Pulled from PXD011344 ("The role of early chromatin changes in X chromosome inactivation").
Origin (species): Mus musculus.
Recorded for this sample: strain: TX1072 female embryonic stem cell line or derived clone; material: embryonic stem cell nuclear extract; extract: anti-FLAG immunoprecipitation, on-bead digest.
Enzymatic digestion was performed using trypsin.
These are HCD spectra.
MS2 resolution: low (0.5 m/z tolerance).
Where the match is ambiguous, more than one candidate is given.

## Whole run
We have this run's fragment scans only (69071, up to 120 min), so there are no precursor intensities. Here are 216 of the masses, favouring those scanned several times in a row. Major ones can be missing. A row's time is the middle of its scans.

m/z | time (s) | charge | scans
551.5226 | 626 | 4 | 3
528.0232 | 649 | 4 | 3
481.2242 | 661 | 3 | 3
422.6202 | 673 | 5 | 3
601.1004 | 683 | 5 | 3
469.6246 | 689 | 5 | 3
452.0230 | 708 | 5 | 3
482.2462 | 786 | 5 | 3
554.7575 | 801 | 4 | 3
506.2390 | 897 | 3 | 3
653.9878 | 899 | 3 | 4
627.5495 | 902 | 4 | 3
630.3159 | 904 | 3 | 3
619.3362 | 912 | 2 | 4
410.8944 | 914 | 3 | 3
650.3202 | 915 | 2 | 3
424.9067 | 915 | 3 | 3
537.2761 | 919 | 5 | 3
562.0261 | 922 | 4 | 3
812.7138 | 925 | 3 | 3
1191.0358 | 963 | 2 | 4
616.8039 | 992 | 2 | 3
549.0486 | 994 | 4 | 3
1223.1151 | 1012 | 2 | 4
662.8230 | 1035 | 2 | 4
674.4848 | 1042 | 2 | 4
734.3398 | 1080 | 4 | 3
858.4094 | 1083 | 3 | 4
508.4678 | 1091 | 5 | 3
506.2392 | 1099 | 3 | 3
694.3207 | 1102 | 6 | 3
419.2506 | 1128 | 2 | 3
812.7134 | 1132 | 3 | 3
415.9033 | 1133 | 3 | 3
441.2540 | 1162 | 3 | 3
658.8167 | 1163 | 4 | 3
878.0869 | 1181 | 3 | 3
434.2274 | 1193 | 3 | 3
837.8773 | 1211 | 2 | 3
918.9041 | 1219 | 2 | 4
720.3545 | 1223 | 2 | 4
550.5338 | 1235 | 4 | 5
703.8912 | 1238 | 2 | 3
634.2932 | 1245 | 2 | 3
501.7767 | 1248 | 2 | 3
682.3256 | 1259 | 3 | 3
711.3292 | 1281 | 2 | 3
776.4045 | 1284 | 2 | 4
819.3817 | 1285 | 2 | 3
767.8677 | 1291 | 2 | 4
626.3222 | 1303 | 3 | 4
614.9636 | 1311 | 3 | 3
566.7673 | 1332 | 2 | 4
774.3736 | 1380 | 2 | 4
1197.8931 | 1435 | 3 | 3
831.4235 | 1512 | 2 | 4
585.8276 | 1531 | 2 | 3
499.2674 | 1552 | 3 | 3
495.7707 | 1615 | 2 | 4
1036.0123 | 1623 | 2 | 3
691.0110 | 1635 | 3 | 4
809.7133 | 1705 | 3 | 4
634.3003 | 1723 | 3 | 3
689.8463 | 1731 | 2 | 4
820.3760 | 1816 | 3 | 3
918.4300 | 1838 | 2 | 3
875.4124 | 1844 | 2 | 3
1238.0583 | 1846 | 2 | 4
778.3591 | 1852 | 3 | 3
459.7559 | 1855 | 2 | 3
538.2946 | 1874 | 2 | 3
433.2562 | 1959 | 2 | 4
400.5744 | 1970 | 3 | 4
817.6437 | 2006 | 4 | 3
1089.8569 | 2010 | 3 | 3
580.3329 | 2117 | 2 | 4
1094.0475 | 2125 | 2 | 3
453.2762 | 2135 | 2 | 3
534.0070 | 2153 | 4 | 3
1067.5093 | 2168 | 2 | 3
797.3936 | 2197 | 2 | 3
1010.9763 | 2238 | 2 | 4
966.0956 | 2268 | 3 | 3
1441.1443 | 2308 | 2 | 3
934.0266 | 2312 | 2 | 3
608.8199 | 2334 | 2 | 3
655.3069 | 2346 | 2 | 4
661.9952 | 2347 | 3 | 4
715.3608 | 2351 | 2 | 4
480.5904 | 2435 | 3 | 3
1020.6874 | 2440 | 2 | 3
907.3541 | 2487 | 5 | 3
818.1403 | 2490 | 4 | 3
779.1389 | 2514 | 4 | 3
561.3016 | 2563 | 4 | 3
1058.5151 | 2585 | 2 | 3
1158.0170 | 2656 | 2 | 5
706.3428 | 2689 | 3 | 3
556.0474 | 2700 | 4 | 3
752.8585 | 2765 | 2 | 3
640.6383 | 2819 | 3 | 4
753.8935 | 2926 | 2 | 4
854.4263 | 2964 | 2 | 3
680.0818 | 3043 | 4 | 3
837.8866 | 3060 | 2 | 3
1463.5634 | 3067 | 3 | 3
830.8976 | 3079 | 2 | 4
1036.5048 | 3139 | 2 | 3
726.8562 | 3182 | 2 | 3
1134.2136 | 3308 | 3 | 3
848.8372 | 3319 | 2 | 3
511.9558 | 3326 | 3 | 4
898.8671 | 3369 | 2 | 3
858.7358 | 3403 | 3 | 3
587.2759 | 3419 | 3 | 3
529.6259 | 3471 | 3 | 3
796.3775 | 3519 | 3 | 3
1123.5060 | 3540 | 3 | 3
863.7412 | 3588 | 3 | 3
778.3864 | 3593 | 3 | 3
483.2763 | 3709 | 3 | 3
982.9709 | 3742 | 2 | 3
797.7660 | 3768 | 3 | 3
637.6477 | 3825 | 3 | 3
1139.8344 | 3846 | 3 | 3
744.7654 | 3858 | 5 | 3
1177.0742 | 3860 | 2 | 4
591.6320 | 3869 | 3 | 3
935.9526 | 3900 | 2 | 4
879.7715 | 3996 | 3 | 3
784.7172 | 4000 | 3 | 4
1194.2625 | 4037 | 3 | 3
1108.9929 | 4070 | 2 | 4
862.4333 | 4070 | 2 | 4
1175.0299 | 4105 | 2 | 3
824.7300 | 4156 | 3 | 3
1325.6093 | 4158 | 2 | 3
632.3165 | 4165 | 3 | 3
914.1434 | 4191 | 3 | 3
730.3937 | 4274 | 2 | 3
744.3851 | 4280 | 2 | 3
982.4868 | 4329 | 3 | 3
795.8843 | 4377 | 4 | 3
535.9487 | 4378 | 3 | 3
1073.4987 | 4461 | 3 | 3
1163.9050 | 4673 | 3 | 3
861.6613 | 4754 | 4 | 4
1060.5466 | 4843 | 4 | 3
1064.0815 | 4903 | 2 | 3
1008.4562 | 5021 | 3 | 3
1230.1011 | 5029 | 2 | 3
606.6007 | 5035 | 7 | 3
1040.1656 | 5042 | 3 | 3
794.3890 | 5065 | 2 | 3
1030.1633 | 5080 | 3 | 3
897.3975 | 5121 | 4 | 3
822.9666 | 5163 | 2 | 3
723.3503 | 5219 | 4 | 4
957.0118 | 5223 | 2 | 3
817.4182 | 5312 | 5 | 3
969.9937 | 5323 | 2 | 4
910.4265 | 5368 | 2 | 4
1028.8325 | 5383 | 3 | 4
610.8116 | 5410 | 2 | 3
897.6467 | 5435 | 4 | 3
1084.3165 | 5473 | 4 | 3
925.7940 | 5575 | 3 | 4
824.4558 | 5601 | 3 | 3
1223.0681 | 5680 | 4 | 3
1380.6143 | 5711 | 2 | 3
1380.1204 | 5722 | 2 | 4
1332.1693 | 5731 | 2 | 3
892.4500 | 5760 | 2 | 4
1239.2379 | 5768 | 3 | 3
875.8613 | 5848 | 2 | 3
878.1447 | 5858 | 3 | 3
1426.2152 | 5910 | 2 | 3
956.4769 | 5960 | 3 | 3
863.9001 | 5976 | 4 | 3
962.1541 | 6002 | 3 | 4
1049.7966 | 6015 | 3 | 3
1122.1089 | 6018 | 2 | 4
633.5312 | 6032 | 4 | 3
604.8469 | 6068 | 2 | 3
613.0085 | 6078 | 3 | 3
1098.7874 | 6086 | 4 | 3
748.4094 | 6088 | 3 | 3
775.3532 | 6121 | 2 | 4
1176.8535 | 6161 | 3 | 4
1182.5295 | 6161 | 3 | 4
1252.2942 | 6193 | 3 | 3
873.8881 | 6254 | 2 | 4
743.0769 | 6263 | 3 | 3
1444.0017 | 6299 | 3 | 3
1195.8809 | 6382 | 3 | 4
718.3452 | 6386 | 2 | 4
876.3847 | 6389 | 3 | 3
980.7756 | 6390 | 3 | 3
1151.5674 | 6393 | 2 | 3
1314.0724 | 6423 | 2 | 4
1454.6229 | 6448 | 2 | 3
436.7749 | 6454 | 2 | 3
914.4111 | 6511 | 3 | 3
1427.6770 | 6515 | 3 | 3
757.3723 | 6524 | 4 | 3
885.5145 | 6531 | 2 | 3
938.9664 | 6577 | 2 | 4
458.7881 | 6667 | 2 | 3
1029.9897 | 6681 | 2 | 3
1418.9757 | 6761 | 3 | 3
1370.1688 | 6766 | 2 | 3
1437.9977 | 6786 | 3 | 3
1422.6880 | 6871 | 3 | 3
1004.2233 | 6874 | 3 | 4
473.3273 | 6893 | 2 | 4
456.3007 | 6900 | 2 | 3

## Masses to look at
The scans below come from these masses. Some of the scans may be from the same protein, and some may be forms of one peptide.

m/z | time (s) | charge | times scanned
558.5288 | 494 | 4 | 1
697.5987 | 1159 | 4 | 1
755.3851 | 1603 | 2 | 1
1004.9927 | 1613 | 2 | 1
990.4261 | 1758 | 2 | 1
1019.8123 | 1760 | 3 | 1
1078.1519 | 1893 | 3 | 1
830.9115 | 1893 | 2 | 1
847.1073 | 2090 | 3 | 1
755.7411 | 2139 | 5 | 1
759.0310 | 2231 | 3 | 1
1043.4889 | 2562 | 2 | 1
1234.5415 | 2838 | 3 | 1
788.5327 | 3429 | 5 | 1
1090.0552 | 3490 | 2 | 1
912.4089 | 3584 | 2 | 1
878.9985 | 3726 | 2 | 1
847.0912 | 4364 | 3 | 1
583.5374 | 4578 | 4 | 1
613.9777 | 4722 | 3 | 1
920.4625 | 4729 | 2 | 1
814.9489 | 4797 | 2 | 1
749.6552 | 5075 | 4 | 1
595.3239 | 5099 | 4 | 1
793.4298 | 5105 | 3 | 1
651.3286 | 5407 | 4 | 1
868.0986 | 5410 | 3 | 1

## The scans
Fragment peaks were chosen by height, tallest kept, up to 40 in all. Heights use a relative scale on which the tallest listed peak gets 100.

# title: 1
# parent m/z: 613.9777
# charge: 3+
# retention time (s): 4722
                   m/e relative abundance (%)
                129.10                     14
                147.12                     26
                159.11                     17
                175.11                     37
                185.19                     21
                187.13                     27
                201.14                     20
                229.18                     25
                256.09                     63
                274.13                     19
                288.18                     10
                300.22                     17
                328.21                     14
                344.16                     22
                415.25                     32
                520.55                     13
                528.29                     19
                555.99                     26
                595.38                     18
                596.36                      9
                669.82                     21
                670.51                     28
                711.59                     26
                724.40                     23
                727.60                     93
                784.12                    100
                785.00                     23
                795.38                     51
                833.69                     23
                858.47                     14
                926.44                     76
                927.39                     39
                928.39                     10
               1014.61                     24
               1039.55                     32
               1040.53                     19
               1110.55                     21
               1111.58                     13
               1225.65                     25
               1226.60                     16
Hits: {"SSVLDLDALMAEYKER": "confident"}
From: RIKEN cDNA 2900026A02 gene (2900026A02Rik, A0A1B0GR85)
What each peak is: 147.12: a2; 175.11: y1 or b2; 256.09: b3-18; 274.13: b3; 415.25: y3-17; 520.55: y8^2; 555.99: y9^2; 595.38: y4; 596.36: y4 iso1; 669.82: y11^2; 724.40: y5; 727.60: y12^2; 784.12: y13^2; 795.38: y6; 833.69: y14^2 or b15^2; 926.44: y7; 927.39: y7 iso1; 1039.55: y8; 1040.53: y8 iso1; 1110.55: y9; 1111.58: y9 iso1; 1225.65: y10; 1226.60: y10 iso1

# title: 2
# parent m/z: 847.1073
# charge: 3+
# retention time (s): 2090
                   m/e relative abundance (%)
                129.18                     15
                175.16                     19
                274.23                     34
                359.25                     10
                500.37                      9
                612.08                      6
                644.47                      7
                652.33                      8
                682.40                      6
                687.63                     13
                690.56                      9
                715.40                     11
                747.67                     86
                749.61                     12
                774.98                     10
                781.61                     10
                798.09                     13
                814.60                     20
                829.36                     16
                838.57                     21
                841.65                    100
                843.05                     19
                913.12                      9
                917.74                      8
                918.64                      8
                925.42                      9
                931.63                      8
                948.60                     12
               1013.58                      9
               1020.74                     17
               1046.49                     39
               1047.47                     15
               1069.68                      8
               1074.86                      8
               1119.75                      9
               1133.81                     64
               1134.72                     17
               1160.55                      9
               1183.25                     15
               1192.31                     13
Hits: {"RGSLMVASEDNPRLAQVSQPEVR": "confident"}
From: RIKEN cDNA 2900026A02 gene (2900026A02Rik, A0A1B0GR85)
What each peak is: 129.18: a1; 175.16: y1; 274.23: y2; 500.37: y4; 644.47: b6; 690.56: y12^2; 715.40: y6 or b7; 747.67: y13^2; 814.60: y7; 913.12: y16^2 or b17^2; 925.42: y8-17; 931.63: b9; 948.60: y17^2; 1013.58: y9; 1020.74: b19^2; 1046.49: b10; 1047.47: b10 iso1; 1133.81: b21^2; 1160.55: b11; 1183.25: b22^2 or y22-18^2; 1192.31: y22^2

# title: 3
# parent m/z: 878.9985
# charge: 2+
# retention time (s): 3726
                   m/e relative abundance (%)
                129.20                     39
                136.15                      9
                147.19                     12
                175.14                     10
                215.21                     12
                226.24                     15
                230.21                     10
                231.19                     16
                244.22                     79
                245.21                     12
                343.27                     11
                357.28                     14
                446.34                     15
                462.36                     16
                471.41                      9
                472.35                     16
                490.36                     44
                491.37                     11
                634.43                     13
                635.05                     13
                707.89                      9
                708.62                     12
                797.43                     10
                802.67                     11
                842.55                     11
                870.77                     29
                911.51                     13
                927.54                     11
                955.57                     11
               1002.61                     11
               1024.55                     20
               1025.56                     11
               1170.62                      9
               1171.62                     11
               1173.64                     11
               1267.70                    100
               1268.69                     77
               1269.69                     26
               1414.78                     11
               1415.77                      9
Hits: {"KTLFPSQIEELNLPK": "confident"}
From: Serine protease inhibitor A3K (Serpina3k, P07759)
What each peak is: 129.20: y1-18; 147.19: y1; 226.24: y2-18; 230.21: b2; 244.22: y2; 343.27: b3; 357.28: y3; 462.36: a4; 471.41: y4; 472.35: b4-18; 490.36: b4; 491.37: b4 iso1; 634.43: y11^2; 707.89: y12^2; 842.55: y7; 955.57: y8; 1170.62: y10; 1173.64: b10; 1267.70: y11; 1268.69: y11 iso1; 1414.78: y12; 1415.77: y12 iso1

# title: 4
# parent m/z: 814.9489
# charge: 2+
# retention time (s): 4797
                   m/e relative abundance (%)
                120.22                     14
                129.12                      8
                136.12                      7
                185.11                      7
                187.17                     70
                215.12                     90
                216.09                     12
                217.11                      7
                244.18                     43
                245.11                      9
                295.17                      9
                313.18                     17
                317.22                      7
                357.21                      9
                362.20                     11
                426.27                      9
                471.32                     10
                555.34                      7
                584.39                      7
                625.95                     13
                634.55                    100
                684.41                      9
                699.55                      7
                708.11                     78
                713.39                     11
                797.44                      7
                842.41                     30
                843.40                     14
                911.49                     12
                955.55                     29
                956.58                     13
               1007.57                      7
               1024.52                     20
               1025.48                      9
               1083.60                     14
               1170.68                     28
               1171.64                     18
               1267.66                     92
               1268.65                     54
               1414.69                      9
Relative to scan 3, this peptide measures about 128.10 Da lighter. Shared peaks include that scan's y4, y7, y8, y10, y11, y11^2, y12 and y12^2. Moved by the same mass: that scan's b3 to 215.12 (b2 here), b4 to 362.20 (b3 here).
Hits: {"TLFPSQIEELNLPK": "confident"}
From: Serine protease inhibitor A3K (Serpina3k, P07759)
What each peak is: 120.22: imm(F); 129.12: y1-18; 187.17: a2; 215.12: b2; 244.18: y2; 357.21: y3; 362.20: b3; 471.32: y4; 584.39: y5; 634.55: y11^2; 708.11: y12^2; 713.39: y6; 842.41: y7; 843.40: y7 iso1; 955.55: y8; 956.58: y8 iso1; 1083.60: y9; 1170.68: y10; 1171.64: y10 iso1; 1267.66: y11; 1268.65: y11 iso1; 1414.69: y12

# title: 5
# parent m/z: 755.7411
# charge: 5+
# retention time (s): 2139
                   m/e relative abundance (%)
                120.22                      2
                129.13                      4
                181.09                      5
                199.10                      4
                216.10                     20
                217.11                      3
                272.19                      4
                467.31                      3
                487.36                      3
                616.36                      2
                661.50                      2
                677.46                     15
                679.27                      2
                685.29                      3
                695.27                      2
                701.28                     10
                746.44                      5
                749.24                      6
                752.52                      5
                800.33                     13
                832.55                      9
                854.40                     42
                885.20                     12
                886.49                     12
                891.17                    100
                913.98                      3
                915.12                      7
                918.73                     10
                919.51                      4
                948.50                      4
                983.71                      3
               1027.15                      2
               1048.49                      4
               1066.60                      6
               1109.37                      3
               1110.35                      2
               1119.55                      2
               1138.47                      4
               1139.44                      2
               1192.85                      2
Hits: {"SQFSESESRSPLEEESHSTWMFKDSTEEKSPR": "fairly confident"}
From: RIKEN cDNA 2900026A02 gene (2900026A02Rik, A0A1B0GR85)
What each peak is: 120.22: imm(F); 199.10: b2-17; 216.10: b2; 272.19: y2; 467.31: y8^2; 487.36: y4; 616.36: y5; 854.40: a8; 915.12: y15^2; 983.71: y16^2; 1027.15: y17^2; 1048.49: y9; 1109.37: y28^3; 1138.47: y29^3

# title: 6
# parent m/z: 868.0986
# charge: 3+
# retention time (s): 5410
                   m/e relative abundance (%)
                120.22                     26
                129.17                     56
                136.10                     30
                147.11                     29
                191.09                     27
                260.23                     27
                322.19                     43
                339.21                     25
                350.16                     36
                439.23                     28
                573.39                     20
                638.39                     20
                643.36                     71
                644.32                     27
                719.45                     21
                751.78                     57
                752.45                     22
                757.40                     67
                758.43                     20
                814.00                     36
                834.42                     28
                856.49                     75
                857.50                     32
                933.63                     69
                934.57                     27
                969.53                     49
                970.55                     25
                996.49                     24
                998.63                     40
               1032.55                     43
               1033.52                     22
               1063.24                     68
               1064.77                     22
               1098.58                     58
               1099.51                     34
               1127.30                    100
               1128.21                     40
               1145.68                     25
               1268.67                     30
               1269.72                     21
Hits: {"YWKEECFGLTAELVVDKAMELK": "fairly confident"}
From: Pre-mRNA-splicing factor 38A (Prpf38a, Q4FK66)
What each peak is: 120.22: imm(F); 129.17: y1-18; 136.10: imm(Y); 147.11: y1; 260.23: y2; 322.19: a2; 350.16: b2; 573.39: y10^2 or y5-18; 719.45: y6; 751.78: y20^3; 814.00: y21^3; 834.42: y7; 933.63: y8 or b16-18^2; 998.63: y18^2; 1032.55: y9; 1033.52: y9 iso1; 1063.24: y19^2; 1098.58: b19-18^2; 1127.30: y20^2; 1145.68: y10

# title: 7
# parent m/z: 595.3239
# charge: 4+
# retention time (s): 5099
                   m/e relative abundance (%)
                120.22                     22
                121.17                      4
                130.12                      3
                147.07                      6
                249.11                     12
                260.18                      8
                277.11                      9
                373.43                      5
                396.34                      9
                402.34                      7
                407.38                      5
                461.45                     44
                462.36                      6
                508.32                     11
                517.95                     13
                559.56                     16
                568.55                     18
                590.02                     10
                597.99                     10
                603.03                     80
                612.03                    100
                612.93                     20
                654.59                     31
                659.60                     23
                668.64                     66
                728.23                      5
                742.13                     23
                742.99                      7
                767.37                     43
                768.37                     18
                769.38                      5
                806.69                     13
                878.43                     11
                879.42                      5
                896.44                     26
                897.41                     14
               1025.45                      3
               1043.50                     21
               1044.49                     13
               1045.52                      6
Hits: {"RPRPLSVDLTSIFESGDTFLK": "confident"}
From: RIKEN cDNA 2900026A02 gene (2900026A02Rik, A0A1B0GR85)
What each peak is: 120.22: imm(F); 130.12: y1-17; 147.07: y1; 260.18: y2; 407.38: y3; 461.45: b8^2; 508.32: y4; 517.95: b9^2; 559.56: b10-18^2; 568.55: b10^2; 603.03: b11-18^2; 612.03: b11^2; 659.60: b12-18^2; 668.64: b12^2; 742.13: b13^2; 767.37: y7; 768.37: y7 iso1; 806.69: b14^2; 878.43: b16^2 or y8-18; 896.44: y8; 897.41: y8 iso1; 1025.45: y9-18; 1043.50: y9; 1044.49: y9 iso1

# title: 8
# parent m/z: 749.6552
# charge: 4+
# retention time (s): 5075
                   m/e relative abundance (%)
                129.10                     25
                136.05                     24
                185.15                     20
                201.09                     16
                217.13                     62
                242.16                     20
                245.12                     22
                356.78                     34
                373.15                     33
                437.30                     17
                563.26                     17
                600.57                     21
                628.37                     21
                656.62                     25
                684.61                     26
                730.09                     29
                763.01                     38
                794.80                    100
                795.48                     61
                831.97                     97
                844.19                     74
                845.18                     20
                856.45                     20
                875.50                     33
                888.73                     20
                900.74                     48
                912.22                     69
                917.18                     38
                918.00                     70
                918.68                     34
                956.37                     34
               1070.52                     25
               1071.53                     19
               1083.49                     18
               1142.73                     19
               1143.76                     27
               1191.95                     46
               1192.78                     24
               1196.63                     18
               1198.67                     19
Hits: {"MLQIQPEKDIIVEFIKNEDFKYVR": "confident"}
From: Pre-mRNA-splicing factor 38A (Prpf38a, Q4FK66)
What each peak is: 136.05: imm(Y); 217.13: a2; 245.12: b2; 356.78: y5^2; 373.15: b3; 437.30: y3; 563.26: y13^3; 656.62: y10^2; 730.09: y11^2; 794.80: y12^2 or y19^3; 844.19: y13^2; 875.50: y21^3; 900.74: y14^2; 918.00: y22^3; 956.37: y7; 1070.52: y8; 1071.53: y8 iso1; 1083.49: b9; 1142.73: b19^2; 1191.95: y19^2; 1196.63: b10; 1198.67: y9

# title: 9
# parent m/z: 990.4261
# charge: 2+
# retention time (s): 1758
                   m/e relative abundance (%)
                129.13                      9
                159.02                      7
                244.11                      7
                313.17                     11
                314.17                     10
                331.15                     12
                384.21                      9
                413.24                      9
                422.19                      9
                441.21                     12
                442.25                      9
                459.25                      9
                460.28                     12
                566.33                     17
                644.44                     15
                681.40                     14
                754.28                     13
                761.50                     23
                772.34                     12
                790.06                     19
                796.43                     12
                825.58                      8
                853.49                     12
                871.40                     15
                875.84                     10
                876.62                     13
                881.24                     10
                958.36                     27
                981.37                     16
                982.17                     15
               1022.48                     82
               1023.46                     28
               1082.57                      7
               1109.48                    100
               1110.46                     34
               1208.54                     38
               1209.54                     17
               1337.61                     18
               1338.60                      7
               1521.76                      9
Hits: {"SAGDAGPSEVSPEDDGSFQK": "confident"}
From: RIKEN cDNA 2900026A02 gene (2900026A02Rik, A0A1B0GR85)
What each peak is: 129.13: y1-18; 159.02: b2; 313.17: b4-18; 331.15: b4; 384.21: b5-18; 422.19: y3; 441.21: b6-18; 459.25: b6; 566.33: y5; 681.40: y6; 754.28: b9-18; 761.50: y14^2; 772.34: b9; 790.06: y15^2; 796.43: y7; 825.58: y16^2; 853.49: b10-18; 871.40: b10; 958.36: b11; 981.37: prec-18^2; 1022.48: y9; 1023.46: y9 iso1; 1109.48: y10; 1110.46: y10 iso1; 1208.54: y11; 1209.54: y11 iso1; 1337.61: y12; 1338.60: y12 iso1; 1521.76: y14

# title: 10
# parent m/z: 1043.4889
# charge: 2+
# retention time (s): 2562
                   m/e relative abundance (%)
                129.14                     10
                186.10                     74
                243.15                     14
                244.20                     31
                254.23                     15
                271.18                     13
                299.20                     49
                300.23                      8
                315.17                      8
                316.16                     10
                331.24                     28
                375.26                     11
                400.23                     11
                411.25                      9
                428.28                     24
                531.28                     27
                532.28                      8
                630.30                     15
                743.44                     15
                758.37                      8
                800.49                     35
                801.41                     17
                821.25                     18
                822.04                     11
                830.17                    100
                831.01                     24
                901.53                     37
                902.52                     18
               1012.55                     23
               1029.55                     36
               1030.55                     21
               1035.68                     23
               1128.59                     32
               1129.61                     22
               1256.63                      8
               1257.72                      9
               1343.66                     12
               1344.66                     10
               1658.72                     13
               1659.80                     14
Hits: {"ANIEPCDSQVQTGPDSLSPK": "confident"}
From: RIKEN cDNA 2900026A02 gene (2900026A02Rik, A0A1B0GR85)
What each peak is: 129.14: y1-18; 186.10: b2; 244.20: y2; 271.18: a3; 299.20: b3; 331.24: y3; 400.23: a4; 411.25: b4-17; 428.28: b4; 531.28: y5; 532.28: y5 iso1; 743.44: y7; 800.49: y8; 801.41: y8 iso1; 830.17: y16^2 or b8; 901.53: y9; 902.52: y9 iso1; 1012.55: y10-17; 1029.55: y10; 1030.55: y10 iso1; 1128.59: y11; 1129.61: y11 iso1; 1256.63: y12; 1343.66: b13 or y13; 1658.72: y16; 1659.80: y16 iso1

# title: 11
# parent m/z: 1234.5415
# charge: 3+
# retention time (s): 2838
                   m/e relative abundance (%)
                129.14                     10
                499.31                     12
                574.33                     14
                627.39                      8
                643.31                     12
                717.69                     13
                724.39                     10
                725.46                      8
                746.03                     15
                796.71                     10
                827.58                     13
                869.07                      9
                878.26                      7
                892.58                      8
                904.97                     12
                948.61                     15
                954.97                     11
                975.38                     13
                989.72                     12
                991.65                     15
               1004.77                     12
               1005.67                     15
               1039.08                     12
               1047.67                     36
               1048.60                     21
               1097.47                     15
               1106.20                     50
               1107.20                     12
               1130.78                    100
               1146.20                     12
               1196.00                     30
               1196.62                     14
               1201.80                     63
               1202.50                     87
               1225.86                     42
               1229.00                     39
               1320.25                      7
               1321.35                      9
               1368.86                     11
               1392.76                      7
Hits: {"QQCCEEDLDVSSKDDGGTWVAEDAGERSRQYPK": "tentative"}
From: G patch domain-containing protein 4 (Gpatch4, Q3TFK5), if the peptide is right
What each peak is: 129.14: y1-18 or b2^2; 975.38: y17^2

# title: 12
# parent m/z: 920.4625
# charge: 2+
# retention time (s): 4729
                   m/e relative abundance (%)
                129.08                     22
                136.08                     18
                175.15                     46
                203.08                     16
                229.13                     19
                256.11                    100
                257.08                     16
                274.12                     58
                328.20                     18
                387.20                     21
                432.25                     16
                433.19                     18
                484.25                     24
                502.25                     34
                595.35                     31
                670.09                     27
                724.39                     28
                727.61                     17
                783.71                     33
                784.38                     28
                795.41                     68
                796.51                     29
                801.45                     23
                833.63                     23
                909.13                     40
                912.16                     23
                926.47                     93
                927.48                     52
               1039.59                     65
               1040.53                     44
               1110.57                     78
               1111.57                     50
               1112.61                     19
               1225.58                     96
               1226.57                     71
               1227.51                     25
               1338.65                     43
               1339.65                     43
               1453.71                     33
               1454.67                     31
Same neutral mass as scan 1, in a different charge state and at about the same time. Shared peaks include scan 1's y5, y6, y7, y8, y9, y10, y11^2 and y12^2.
Hits: {"SSVLDLDALMAEYKER": "confident"}
From: RIKEN cDNA 2900026A02 gene (2900026A02Rik, A0A1B0GR85)
What each peak is: 136.08: imm(Y); 175.15: y1; 256.11: b3-18; 274.12: b3; 387.20: b4; 432.25: y3; 484.25: b5-18; 502.25: b5; 595.35: y4; 670.09: y11^2; 724.39: y5; 727.61: y12^2; 784.38: y13^2 or b8-17; 795.41: y6; 796.51: y6 iso1; 801.45: b8; 833.63: y14^2 or b15^2; 926.47: y7; 927.48: y7 iso1; 1039.59: y8; 1040.53: y8 iso1; 1110.57: y9; 1111.57: y9 iso1; 1225.58: y10; 1226.57: y10 iso1; 1338.65: y11; 1339.65: y11 iso1; 1453.71: y12; 1454.67: y12 iso1

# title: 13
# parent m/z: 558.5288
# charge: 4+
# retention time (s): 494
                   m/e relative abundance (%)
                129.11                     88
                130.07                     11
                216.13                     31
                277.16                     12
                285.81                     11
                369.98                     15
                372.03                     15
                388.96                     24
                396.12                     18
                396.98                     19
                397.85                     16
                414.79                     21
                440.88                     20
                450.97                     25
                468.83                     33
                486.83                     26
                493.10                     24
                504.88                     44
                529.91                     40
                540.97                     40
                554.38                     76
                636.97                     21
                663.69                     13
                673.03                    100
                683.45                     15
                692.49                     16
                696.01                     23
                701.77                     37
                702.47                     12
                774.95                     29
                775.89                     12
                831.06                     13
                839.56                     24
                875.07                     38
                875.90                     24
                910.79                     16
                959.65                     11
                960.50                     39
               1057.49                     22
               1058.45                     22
Hits: {"KSPGIAEFESKPSSSEHQGTK": "confident"}
From: RIKEN cDNA 2900026A02 gene (2900026A02Rik, A0A1B0GR85)
What each peak is: 129.11: y1-18; 216.13: b2; 285.81: y5^2; 396.12: y11^3; 673.03: y19^3; 683.45: b7; 692.49: y13-18^2; 696.01: b20^3 or y20-18^3; 701.77: y13^2 or y20^3; 774.95: y14^2; 839.56: y15^2; 875.07: y16^2; 960.50: y9; 1057.49: y10

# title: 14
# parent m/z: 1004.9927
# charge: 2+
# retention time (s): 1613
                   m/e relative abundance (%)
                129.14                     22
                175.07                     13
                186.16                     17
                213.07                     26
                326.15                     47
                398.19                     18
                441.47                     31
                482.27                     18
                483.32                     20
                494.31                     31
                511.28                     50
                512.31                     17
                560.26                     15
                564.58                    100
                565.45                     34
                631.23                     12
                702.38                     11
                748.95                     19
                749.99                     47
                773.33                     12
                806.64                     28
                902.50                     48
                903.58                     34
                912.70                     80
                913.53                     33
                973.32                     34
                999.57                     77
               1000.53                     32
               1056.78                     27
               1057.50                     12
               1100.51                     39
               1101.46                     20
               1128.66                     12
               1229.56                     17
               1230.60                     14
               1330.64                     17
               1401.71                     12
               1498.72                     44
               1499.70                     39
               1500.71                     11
Hits: {"GKPDLPATETPEAAAGPCQR": "confident"}
From: RIKEN cDNA 2900026A02 gene (2900026A02Rik, A0A1B0GR85)
What each peak is: 175.07: y1; 186.16: b2; 398.19: b4; 483.32: a5; 494.31: b5-17; 511.28: b5; 512.31: b5 iso1; 560.26: y5; 631.23: y6; 702.38: y7; 749.99: y15^2; 773.33: y8; 806.64: y16^2; 902.50: y9; 903.58: y9 iso1; 912.70: y18^2; 999.57: y10; 1000.53: y10 iso1; 1100.51: y11; 1101.46: y11 iso1; 1229.56: y12; 1230.60: y12 iso1; 1330.64: y13; 1401.71: y14; 1498.72: y15; 1499.70: y15 iso1

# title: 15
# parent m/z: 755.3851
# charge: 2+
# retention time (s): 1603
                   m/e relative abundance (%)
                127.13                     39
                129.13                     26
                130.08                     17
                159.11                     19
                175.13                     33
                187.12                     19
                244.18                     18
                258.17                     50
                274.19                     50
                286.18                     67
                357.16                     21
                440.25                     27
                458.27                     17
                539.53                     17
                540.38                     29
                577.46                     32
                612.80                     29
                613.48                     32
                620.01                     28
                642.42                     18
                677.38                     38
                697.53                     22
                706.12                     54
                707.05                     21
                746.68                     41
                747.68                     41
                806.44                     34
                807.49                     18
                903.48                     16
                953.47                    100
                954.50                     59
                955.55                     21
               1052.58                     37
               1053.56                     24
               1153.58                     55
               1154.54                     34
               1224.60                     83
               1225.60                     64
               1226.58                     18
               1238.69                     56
Hits: {"VWATVFEHHVER": "confident"}
From: RIKEN cDNA 2900026A02 gene (2900026A02Rik, A0A1B0GR85)
What each peak is: 159.11: imm(W); 175.13: y1; 258.17: a2; 286.18: b2; 357.16: b3; 440.25: b4-18; 458.27: b4; 540.38: y4; 577.46: y9^2; 612.80: y10^2; 677.38: y5; 706.12: y11^2; 746.68: prec-18^2; 806.44: y6; 807.49: y6 iso1; 953.47: y7; 954.50: y7 iso1; 1052.58: y8; 1053.56: y8 iso1; 1153.58: y9; 1154.54: y9 iso1; 1224.60: y10; 1225.60: y10 iso1

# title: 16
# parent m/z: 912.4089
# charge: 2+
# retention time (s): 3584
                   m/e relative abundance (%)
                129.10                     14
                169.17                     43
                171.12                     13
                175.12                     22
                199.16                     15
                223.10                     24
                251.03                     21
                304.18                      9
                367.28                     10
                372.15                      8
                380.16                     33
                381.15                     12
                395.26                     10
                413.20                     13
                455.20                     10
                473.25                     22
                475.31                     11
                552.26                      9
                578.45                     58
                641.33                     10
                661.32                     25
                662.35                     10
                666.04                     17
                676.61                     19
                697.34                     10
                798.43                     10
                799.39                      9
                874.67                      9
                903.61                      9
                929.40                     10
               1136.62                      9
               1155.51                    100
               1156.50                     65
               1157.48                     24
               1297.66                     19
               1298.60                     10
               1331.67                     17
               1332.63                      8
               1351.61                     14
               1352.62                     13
Hits: {"[Gln->pyro-Glu]-QYPTPVPEMHPMEER": "confident"}
From: RIKEN cDNA 2900026A02 gene (2900026A02Rik, A0A1B0GR85)
What each peak is: 175.12: y1; 304.18: y2; 372.15: b3; 455.20: b4-18; 473.25: b4; 552.26: b5-18; 578.45: y9^2; 641.33: a6; 661.32: y5; 662.35: y5 iso1; 676.61: y11^2; 798.43: y6; 903.61: prec-18^2; 929.40: y7; 1155.51: y9; 1156.50: y9 iso1; 1351.61: y11; 1352.62: y11 iso1

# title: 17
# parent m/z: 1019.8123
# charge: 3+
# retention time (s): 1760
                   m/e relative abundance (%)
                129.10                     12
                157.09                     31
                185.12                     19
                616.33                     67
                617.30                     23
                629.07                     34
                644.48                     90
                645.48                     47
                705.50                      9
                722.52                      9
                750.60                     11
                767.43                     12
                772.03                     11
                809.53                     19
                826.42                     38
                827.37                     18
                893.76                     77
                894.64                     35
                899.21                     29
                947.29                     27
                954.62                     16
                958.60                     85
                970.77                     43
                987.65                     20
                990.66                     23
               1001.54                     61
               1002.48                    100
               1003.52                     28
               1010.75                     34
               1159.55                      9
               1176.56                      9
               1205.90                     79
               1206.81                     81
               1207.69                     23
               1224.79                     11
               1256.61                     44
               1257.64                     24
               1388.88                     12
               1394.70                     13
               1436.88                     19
Hits: {"SPPPETSSSSTSDPVTKDPPDAPSTSESIR with an M+1 precursor": "tentative"}
From: Zinc finger homeobox protein 2 (Zfhx2, Q2MHN3), if the peptide is right
What each peak is: 157.09: a2 or y1-18; 185.12: b2; 629.07: y12^2; 750.60: y14^2; 893.76: y26^3; 899.21: y17^2; 947.29: y9; 958.60: y28^3; 990.66: y29^3; 1159.55: y11; 1224.79: y24^2 or b25-18^2; 1256.61: y12; 1257.64: y12 iso1; 1436.88: y28^2

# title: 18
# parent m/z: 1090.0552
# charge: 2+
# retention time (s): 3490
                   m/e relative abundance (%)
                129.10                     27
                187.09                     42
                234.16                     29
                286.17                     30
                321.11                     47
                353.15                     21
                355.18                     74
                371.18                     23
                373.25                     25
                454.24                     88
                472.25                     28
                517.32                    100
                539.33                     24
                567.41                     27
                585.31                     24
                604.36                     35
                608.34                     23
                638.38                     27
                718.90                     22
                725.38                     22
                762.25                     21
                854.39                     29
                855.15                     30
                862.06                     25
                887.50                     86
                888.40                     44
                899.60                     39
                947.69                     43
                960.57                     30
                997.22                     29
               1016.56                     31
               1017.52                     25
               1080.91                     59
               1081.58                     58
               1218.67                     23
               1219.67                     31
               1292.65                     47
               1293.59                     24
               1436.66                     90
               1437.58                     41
Hits: {"SVVSVLASPGHEEPWSPVSSK": "confident"}
From: RIKEN cDNA 2900026A02 gene (2900026A02Rik, A0A1B0GR85)
What each peak is: 129.10: y1-18; 187.09: b2; 234.16: y2; 286.17: b3; 321.11: y3; 355.18: b4-18; 373.25: b4; 454.24: b5-18; 472.25: b5; 517.32: y5; 567.41: b6-18; 585.31: b6; 604.36: y6; 638.38: b7-18; 718.90: y13^2; 725.38: b8-18; 762.25: y14^2; 854.39: y16^2; 887.50: y8; 888.40: y8 iso1; 947.69: y18^2; 997.22: y19^2; 1016.56: y9; 1080.91: prec-18^2; 1292.65: b13; 1293.59: b13 iso1; 1436.66: y13; 1437.58: y13 iso1

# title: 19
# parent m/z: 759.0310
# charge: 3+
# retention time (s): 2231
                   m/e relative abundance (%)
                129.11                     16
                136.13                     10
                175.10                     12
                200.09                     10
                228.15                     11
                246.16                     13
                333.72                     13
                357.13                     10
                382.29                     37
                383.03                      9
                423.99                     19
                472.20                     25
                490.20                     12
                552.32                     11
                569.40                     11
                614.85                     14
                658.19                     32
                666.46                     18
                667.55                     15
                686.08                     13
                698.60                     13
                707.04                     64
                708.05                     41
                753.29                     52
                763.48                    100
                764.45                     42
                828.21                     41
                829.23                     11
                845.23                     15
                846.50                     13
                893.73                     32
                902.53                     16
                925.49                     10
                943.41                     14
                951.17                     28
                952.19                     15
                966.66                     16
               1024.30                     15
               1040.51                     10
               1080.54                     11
Hits: {"SGTEDMLEPSRKT[Phospho]PPPLSPR": "leaning", "SGTEDMLEPS[Phospho]RKTPPPLSPR": "doubtful"}
Localization is not certain.
From: RIKEN cDNA 2900026A02 gene (2900026A02Rik, A0A1B0GR85)
What each peak is (first sequence): 175.10: y1; 228.15: b3-18; 246.16: b3; 333.72: y6^2; 357.13: b4-18; 382.29: y7^2; 423.99: y8-98^2; 472.20: y4 or b5-18; 490.20: b5; 552.32: y5-17 or y14^3; 569.40: y5; 614.85: y10^2; 658.19: y11^2 or y12-98^2; 666.46: y6 or b12^2; 707.04: y12^2; 753.29: prec-18^3; 763.48: y7; 764.45: y7 iso1; 828.21: y14^2; 846.50: y8-98; 893.73: y15^2; 902.53: b16^2; 951.17: y16^2; 966.66: y17-98^2

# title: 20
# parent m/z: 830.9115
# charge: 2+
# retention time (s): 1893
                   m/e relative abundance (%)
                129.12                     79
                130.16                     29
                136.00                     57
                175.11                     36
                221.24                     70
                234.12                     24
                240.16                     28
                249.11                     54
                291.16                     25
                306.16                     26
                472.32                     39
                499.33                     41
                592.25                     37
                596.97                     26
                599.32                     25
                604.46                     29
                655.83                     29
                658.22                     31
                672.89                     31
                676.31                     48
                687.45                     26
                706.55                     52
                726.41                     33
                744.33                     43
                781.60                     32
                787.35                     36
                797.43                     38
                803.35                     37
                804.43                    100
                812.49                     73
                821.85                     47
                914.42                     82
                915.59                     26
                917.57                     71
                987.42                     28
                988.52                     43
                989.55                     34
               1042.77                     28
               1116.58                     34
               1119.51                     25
Hits: {"AGASEEQALGSSTPSLR": "confident"}
From: Regulator of telomere elongation helicase 1 (Rtel1, Q0VGM9)
What each peak is: 129.12: b2; 175.11: y1; 472.32: y4; 744.33: b8; 804.43: y8; 821.85: prec-18^2; 914.42: b10; 915.59: b10 iso1; 917.57: y9; 988.52: y10; 989.55: y10 iso1; 1116.58: y11

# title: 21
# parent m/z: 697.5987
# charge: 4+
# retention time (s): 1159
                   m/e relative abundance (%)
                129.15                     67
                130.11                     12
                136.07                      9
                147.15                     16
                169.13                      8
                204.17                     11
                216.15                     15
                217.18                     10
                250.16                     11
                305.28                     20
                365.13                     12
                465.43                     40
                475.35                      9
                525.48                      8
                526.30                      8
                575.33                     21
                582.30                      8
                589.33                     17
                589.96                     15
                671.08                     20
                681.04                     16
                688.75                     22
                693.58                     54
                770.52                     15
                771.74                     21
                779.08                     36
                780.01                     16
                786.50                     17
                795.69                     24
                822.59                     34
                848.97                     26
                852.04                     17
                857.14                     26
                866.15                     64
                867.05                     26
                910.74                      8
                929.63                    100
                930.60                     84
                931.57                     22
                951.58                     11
Hits: {"RRPMSAVYSEYSESSKPGSGGVAVTGK": "confident"}
From: RIKEN cDNA 2900026A02 gene (2900026A02Rik, A0A1B0GR85)
What each peak is: 129.15: a1 or y1-18; 136.07: imm(Y); 147.15: y1; 204.17: y2; 305.28: y3; 465.43: y11^2; 475.35: y5; 589.33: b10^2; 671.08: b11^2; 681.04: y15^2; 693.58: prec-18^4; 779.08: b13^2; 795.69: b23^3; 822.59: b14^2; 857.14: b15-18^2; 866.15: b15^2; 929.63: y11

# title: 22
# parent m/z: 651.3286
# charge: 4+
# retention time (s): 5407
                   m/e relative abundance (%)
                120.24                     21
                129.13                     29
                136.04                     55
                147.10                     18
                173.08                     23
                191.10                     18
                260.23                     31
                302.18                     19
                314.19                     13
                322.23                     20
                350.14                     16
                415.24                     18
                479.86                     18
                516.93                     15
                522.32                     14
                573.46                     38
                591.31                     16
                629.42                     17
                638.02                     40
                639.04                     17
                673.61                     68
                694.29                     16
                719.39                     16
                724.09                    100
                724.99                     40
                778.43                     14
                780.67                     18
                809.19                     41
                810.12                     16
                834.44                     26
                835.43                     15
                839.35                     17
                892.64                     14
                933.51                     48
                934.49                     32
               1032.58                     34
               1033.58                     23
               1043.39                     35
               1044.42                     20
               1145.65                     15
Same neutral mass as scan 6, in a different charge state and at about the same time. Shared peaks include scan 6's b2, y1, y2, y6, y7, y9 and y10.
Hits: {"YWKEECFGLTAELVVDKAMELK": "confident"}
From: Pre-mRNA-splicing factor 38A (Prpf38a, Q4FK66)
What each peak is: 120.24: imm(F); 129.13: y1-18; 136.04: imm(Y); 147.10: y1; 260.23: y2; 322.23: a2; 350.14: b2; 516.93: y9^2; 522.32: b8^2; 573.46: y10^2; 591.31: y5; 629.42: b10^2 or y11-17^2; 638.02: y11^2; 673.61: y12^2; 719.39: y6; 724.09: y13^2; 780.67: y14^2; 809.19: y15^2; 834.44: y7; 839.35: b6; 933.51: y8; 934.49: y8 iso1; 1032.58: y9; 1033.58: y9 iso1; 1043.39: b8; 1044.42: b8 iso1; 1145.65: y10

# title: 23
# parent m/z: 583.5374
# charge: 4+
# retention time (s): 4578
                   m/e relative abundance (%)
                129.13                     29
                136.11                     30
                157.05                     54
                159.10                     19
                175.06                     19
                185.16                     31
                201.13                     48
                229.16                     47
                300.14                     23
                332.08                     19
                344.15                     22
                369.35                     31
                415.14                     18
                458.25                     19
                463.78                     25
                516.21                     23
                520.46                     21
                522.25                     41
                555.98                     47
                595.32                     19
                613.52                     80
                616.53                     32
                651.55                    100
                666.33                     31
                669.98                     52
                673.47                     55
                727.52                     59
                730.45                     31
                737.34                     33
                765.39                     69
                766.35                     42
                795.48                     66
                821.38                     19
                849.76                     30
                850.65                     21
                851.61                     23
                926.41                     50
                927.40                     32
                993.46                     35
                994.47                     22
Compared with scan 1, this peptide measures about 491.21 Da heavier. Shared peaks include that scan's y4, y6, y7, y8^2, y11^2 and y12^2. Moved by the same mass: scan 1's b3 to 765.39 (b7 here).
Hits: {"DGYRSSVLDLDALMAEYKER": "confident"}
From: RIKEN cDNA 2900026A02 gene (2900026A02Rik, A0A1B0GR85)
What each peak is: 136.11: imm(Y); 157.05: y1-18; 175.06: y1; 463.78: y7^2; 520.46: y8^2; 555.98: y9^2 or y14^3; 595.32: y4; 613.52: y10^2; 666.33: b6; 669.98: y11^2; 727.52: y12^2; 765.39: b7; 766.35: b7 iso1; 795.48: y6; 926.41: y7; 927.40: y7 iso1; 993.46: b9; 994.47: b9 iso1

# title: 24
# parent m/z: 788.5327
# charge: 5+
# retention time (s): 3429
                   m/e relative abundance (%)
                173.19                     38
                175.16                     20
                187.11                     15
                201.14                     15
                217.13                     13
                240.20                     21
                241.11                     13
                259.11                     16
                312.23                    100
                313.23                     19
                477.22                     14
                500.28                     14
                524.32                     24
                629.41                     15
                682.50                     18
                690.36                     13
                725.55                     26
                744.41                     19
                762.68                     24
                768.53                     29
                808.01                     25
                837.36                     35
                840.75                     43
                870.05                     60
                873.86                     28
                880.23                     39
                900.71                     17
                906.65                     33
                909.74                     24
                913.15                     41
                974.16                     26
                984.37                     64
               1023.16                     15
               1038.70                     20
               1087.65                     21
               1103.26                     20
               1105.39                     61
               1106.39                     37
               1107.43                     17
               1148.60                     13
Hits: {"VSALEEDMDDVESSEEEEEEDEKLERVPS[Phospho]PDHR": "fairly confident"}
From: Pre-mRNA-splicing factor 38A (Prpf38a, Q4FK66)
What each peak is: 175.16: y1; 187.11: b2; 240.20: b3-18; 312.23: y2; 500.28: b5; 524.32: y4; 629.41: b6; 682.50: y16^3; 690.36: y6-98; 725.55: y17^3; 744.41: b7; 768.53: y18^3; 840.75: y20^3; 909.74: y15-98^2; 974.16: y16-98^2; 1023.16: y16^2; 1038.70: y17-98^2; 1087.65: y17^2; 1103.26: y18-98^2; 1105.39: b10; 1106.39: b10 iso1

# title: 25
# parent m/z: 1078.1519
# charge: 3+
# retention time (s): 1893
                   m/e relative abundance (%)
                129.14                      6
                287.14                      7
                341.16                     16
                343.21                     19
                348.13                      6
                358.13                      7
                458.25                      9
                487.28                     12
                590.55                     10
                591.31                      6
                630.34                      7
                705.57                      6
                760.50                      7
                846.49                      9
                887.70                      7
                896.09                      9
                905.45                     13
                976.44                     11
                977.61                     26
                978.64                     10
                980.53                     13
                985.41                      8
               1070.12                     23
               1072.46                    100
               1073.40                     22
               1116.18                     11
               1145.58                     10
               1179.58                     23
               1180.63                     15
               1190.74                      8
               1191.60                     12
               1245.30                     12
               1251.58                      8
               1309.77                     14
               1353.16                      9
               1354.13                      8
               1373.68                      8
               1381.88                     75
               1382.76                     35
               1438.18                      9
Hits: {"QGTAIGSEEEEAAGESGPRELSTEQSDQPSR": "fairly confident"}
From: G patch domain-containing protein 4 (Gpatch4, Q3TFK5)
What each peak is: 287.14: b3; 341.16: b4-17 or y3-18; 358.13: b4; 487.28: y4; 887.70: y16^2; 980.53: y18^2; 985.41: b10-17; 1072.46: prec-18^3; 1116.18: y21^2; 1245.30: y23^2; 1309.77: y24^2; 1353.16: y25^2; 1373.68: b27^2; 1381.88: y26^2

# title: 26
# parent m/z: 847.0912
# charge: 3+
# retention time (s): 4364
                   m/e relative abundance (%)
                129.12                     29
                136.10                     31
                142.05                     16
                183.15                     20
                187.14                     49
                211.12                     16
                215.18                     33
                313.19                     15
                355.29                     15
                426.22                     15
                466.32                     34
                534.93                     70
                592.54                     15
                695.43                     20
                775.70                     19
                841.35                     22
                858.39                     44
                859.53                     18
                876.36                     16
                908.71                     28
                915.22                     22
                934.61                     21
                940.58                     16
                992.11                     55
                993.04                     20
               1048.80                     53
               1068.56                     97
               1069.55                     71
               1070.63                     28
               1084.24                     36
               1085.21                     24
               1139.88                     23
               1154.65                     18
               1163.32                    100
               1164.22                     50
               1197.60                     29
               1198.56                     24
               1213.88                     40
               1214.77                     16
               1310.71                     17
Hits: {"LTGTAIDCYKYLEPLYNDYRK": "confident"}
From: Pre-mRNA-splicing factor 38A (Prpf38a, Q4FK66)
What each peak is: 129.12: y1-18; 136.10: imm(Y); 187.14: a2; 215.18: b2; 355.29: b4-18; 426.22: b5-18; 466.32: y3; 534.93: y12^3 or y8^2; 695.43: y5; 775.70: y19^3 or b14-18^2; 858.39: y6; 859.53: y6 iso1; 934.61: y14^2; 992.11: y15^2; 1048.80: y16^2; 1068.56: y8; 1069.55: y8 iso1; 1084.24: y17^2; 1163.32: y19^2; 1197.60: y9; 1198.56: y9 iso1; 1213.88: y20^2; 1310.71: y10

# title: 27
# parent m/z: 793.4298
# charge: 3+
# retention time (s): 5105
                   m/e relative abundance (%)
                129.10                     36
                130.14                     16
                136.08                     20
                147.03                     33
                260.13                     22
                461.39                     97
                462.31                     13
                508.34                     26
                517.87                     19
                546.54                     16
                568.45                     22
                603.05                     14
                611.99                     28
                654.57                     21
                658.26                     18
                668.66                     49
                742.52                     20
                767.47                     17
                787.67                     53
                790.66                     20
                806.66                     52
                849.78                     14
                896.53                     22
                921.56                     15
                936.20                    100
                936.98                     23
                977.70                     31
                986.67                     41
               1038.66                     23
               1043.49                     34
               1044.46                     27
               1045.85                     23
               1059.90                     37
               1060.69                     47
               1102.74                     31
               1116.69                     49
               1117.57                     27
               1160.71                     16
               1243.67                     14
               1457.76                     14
Same neutral mass as scan 7, in a different charge state and at about the same time. Recurring here: scan 7's b11^2, b12^2, y1, y2, y4, y7, y8 and y9.
Hits: {"RPRPLSVDLTSIFESGDTFLK": "confident"}
From: RIKEN cDNA 2900026A02 gene (2900026A02Rik, A0A1B0GR85)
What each peak is: 129.10: a1 or y1-18; 147.03: y1; 260.13: y2; 461.39: b8^2; 508.34: y4; 517.87: b9^2; 568.45: b10^2; 603.05: b11-18^2; 611.99: b11^2; 658.26: b18^3; 668.66: b12^2; 767.47: y7; 787.67: prec-18^3; 806.66: b14^2 or b7; 849.78: b15^2; 896.53: y8; 921.56: b8; 936.20: b17^2; 977.70: b18-18^2; 986.67: b18^2; 1043.49: y9; 1044.46: y9 iso1; 1059.90: b19^2; 1102.74: y20-18^2; 1116.69: b20^2; 1243.67: y11; 1457.76: y13

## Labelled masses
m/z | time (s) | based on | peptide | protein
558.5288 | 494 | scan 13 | KSPGIAEFESKPSSSEHQGTK | RIKEN cDNA 2900026A02 gene (A0A1B0GR85)
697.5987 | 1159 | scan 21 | RRPMSAVYSEYSESSKPGSGGVAVTGK | RIKEN cDNA 2900026A02 gene (A0A1B0GR85)
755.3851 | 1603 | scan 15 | VWATVFEHHVER | RIKEN cDNA 2900026A02 gene (A0A1B0GR85)
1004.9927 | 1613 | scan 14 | GKPDLPATETPEAAAGPCQR | RIKEN cDNA 2900026A02 gene (A0A1B0GR85)
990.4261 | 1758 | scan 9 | SAGDAGPSEVSPEDDGSFQK | RIKEN cDNA 2900026A02 gene (A0A1B0GR85)
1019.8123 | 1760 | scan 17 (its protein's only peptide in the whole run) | SPPPETSSSSTSDPVTKDPPDAPSTSESIR with an M+1 precursor (uncertain) | Zfhx2, if the peptide is right (rests on one peptide)
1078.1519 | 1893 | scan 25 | QGTAIGSEEEEAAGESGPRELSTEQSDQPSR | Gpatch4
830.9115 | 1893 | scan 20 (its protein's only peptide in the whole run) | AGASEEQALGSSTPSLR | Rtel1 (rests on one peptide)
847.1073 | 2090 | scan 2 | RGSLMVASEDNPRLAQVSQPEVR | RIKEN cDNA 2900026A02 gene (A0A1B0GR85)
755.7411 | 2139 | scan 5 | SQFSESESRSPLEEESHSTWMFKDSTEEKSPR | RIKEN cDNA 2900026A02 gene (A0A1B0GR85)
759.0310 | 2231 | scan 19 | SGTEDMLEPSRKT[Phospho]PPPLSPR (site uncertain) | RIKEN cDNA 2900026A02 gene (A0A1B0GR85)
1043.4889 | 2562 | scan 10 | ANIEPCDSQVQTGPDSLSPK | RIKEN cDNA 2900026A02 gene (A0A1B0GR85)
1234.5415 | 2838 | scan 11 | QQCCEEDLDVSSKDDGGTWVAEDAGERSRQYPK (only a guess) | Gpatch4, if the peptide is right
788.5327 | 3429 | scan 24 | VSALEEDMDDVESSEEEEEEDEKLERVPS[Phospho]PDHR | Prpf38a
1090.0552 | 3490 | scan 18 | SVVSVLASPGHEEPWSPVSSK | RIKEN cDNA 2900026A02 gene (A0A1B0GR85)
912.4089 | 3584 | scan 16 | [Gln->pyro-Glu]-QYPTPVPEMHPMEER | RIKEN cDNA 2900026A02 gene (A0A1B0GR85)
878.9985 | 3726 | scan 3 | KTLFPSQIEELNLPK | Serpina3k
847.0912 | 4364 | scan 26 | LTGTAIDCYKYLEPLYNDYRK | Prpf38a
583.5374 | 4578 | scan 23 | DGYRSSVLDLDALMAEYKER | RIKEN cDNA 2900026A02 gene (A0A1B0GR85)
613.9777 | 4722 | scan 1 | SSVLDLDALMAEYKER | RIKEN cDNA 2900026A02 gene (A0A1B0GR85)
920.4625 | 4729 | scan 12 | SSVLDLDALMAEYKER | RIKEN cDNA 2900026A02 gene (A0A1B0GR85)
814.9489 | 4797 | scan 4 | TLFPSQIEELNLPK | Serpina3k
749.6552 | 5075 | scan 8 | MLQIQPEKDIIVEFIKNEDFKYVR | Prpf38a
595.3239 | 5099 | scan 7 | RPRPLSVDLTSIFESGDTFLK | RIKEN cDNA 2900026A02 gene (A0A1B0GR85)
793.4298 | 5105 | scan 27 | RPRPLSVDLTSIFESGDTFLK | RIKEN cDNA 2900026A02 gene (A0A1B0GR85)
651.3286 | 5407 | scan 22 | YWKEECFGLTAELVVDKAMELK | Prpf38a
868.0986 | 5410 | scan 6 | YWKEECFGLTAELVVDKAMELK | Prpf38a

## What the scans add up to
- Scans 1, 2, 5, 7, 9, 10, 12, 13, 14, 15, 16, 18, 19, 21, 23 and 27: 14 peptides of RIKEN cDNA 2900026A02 gene (2900026A02Rik, A0A1B0GR85). These scans cover residues 244-270, 283-303, 590-621, 693-707, 863-905, 1018-1058, 1161-1180, 1290-1310, 1403-1422 and 1629-1660 of its 1767 residues.
- Scans 3 and 4: 2 peptides of Serine protease inhibitor A3K (Serpina3k, P07759). These scans cover residues 300-314 of its 418 residues.
- Scans 6, 8, 22, 24 and 26: 4 peptides of Pre-mRNA-splicing factor 38A (Prpf38a, Q4FK66). These scans cover residues 34-55, 77-100, 109-129 and 181-213 of its 312 residues.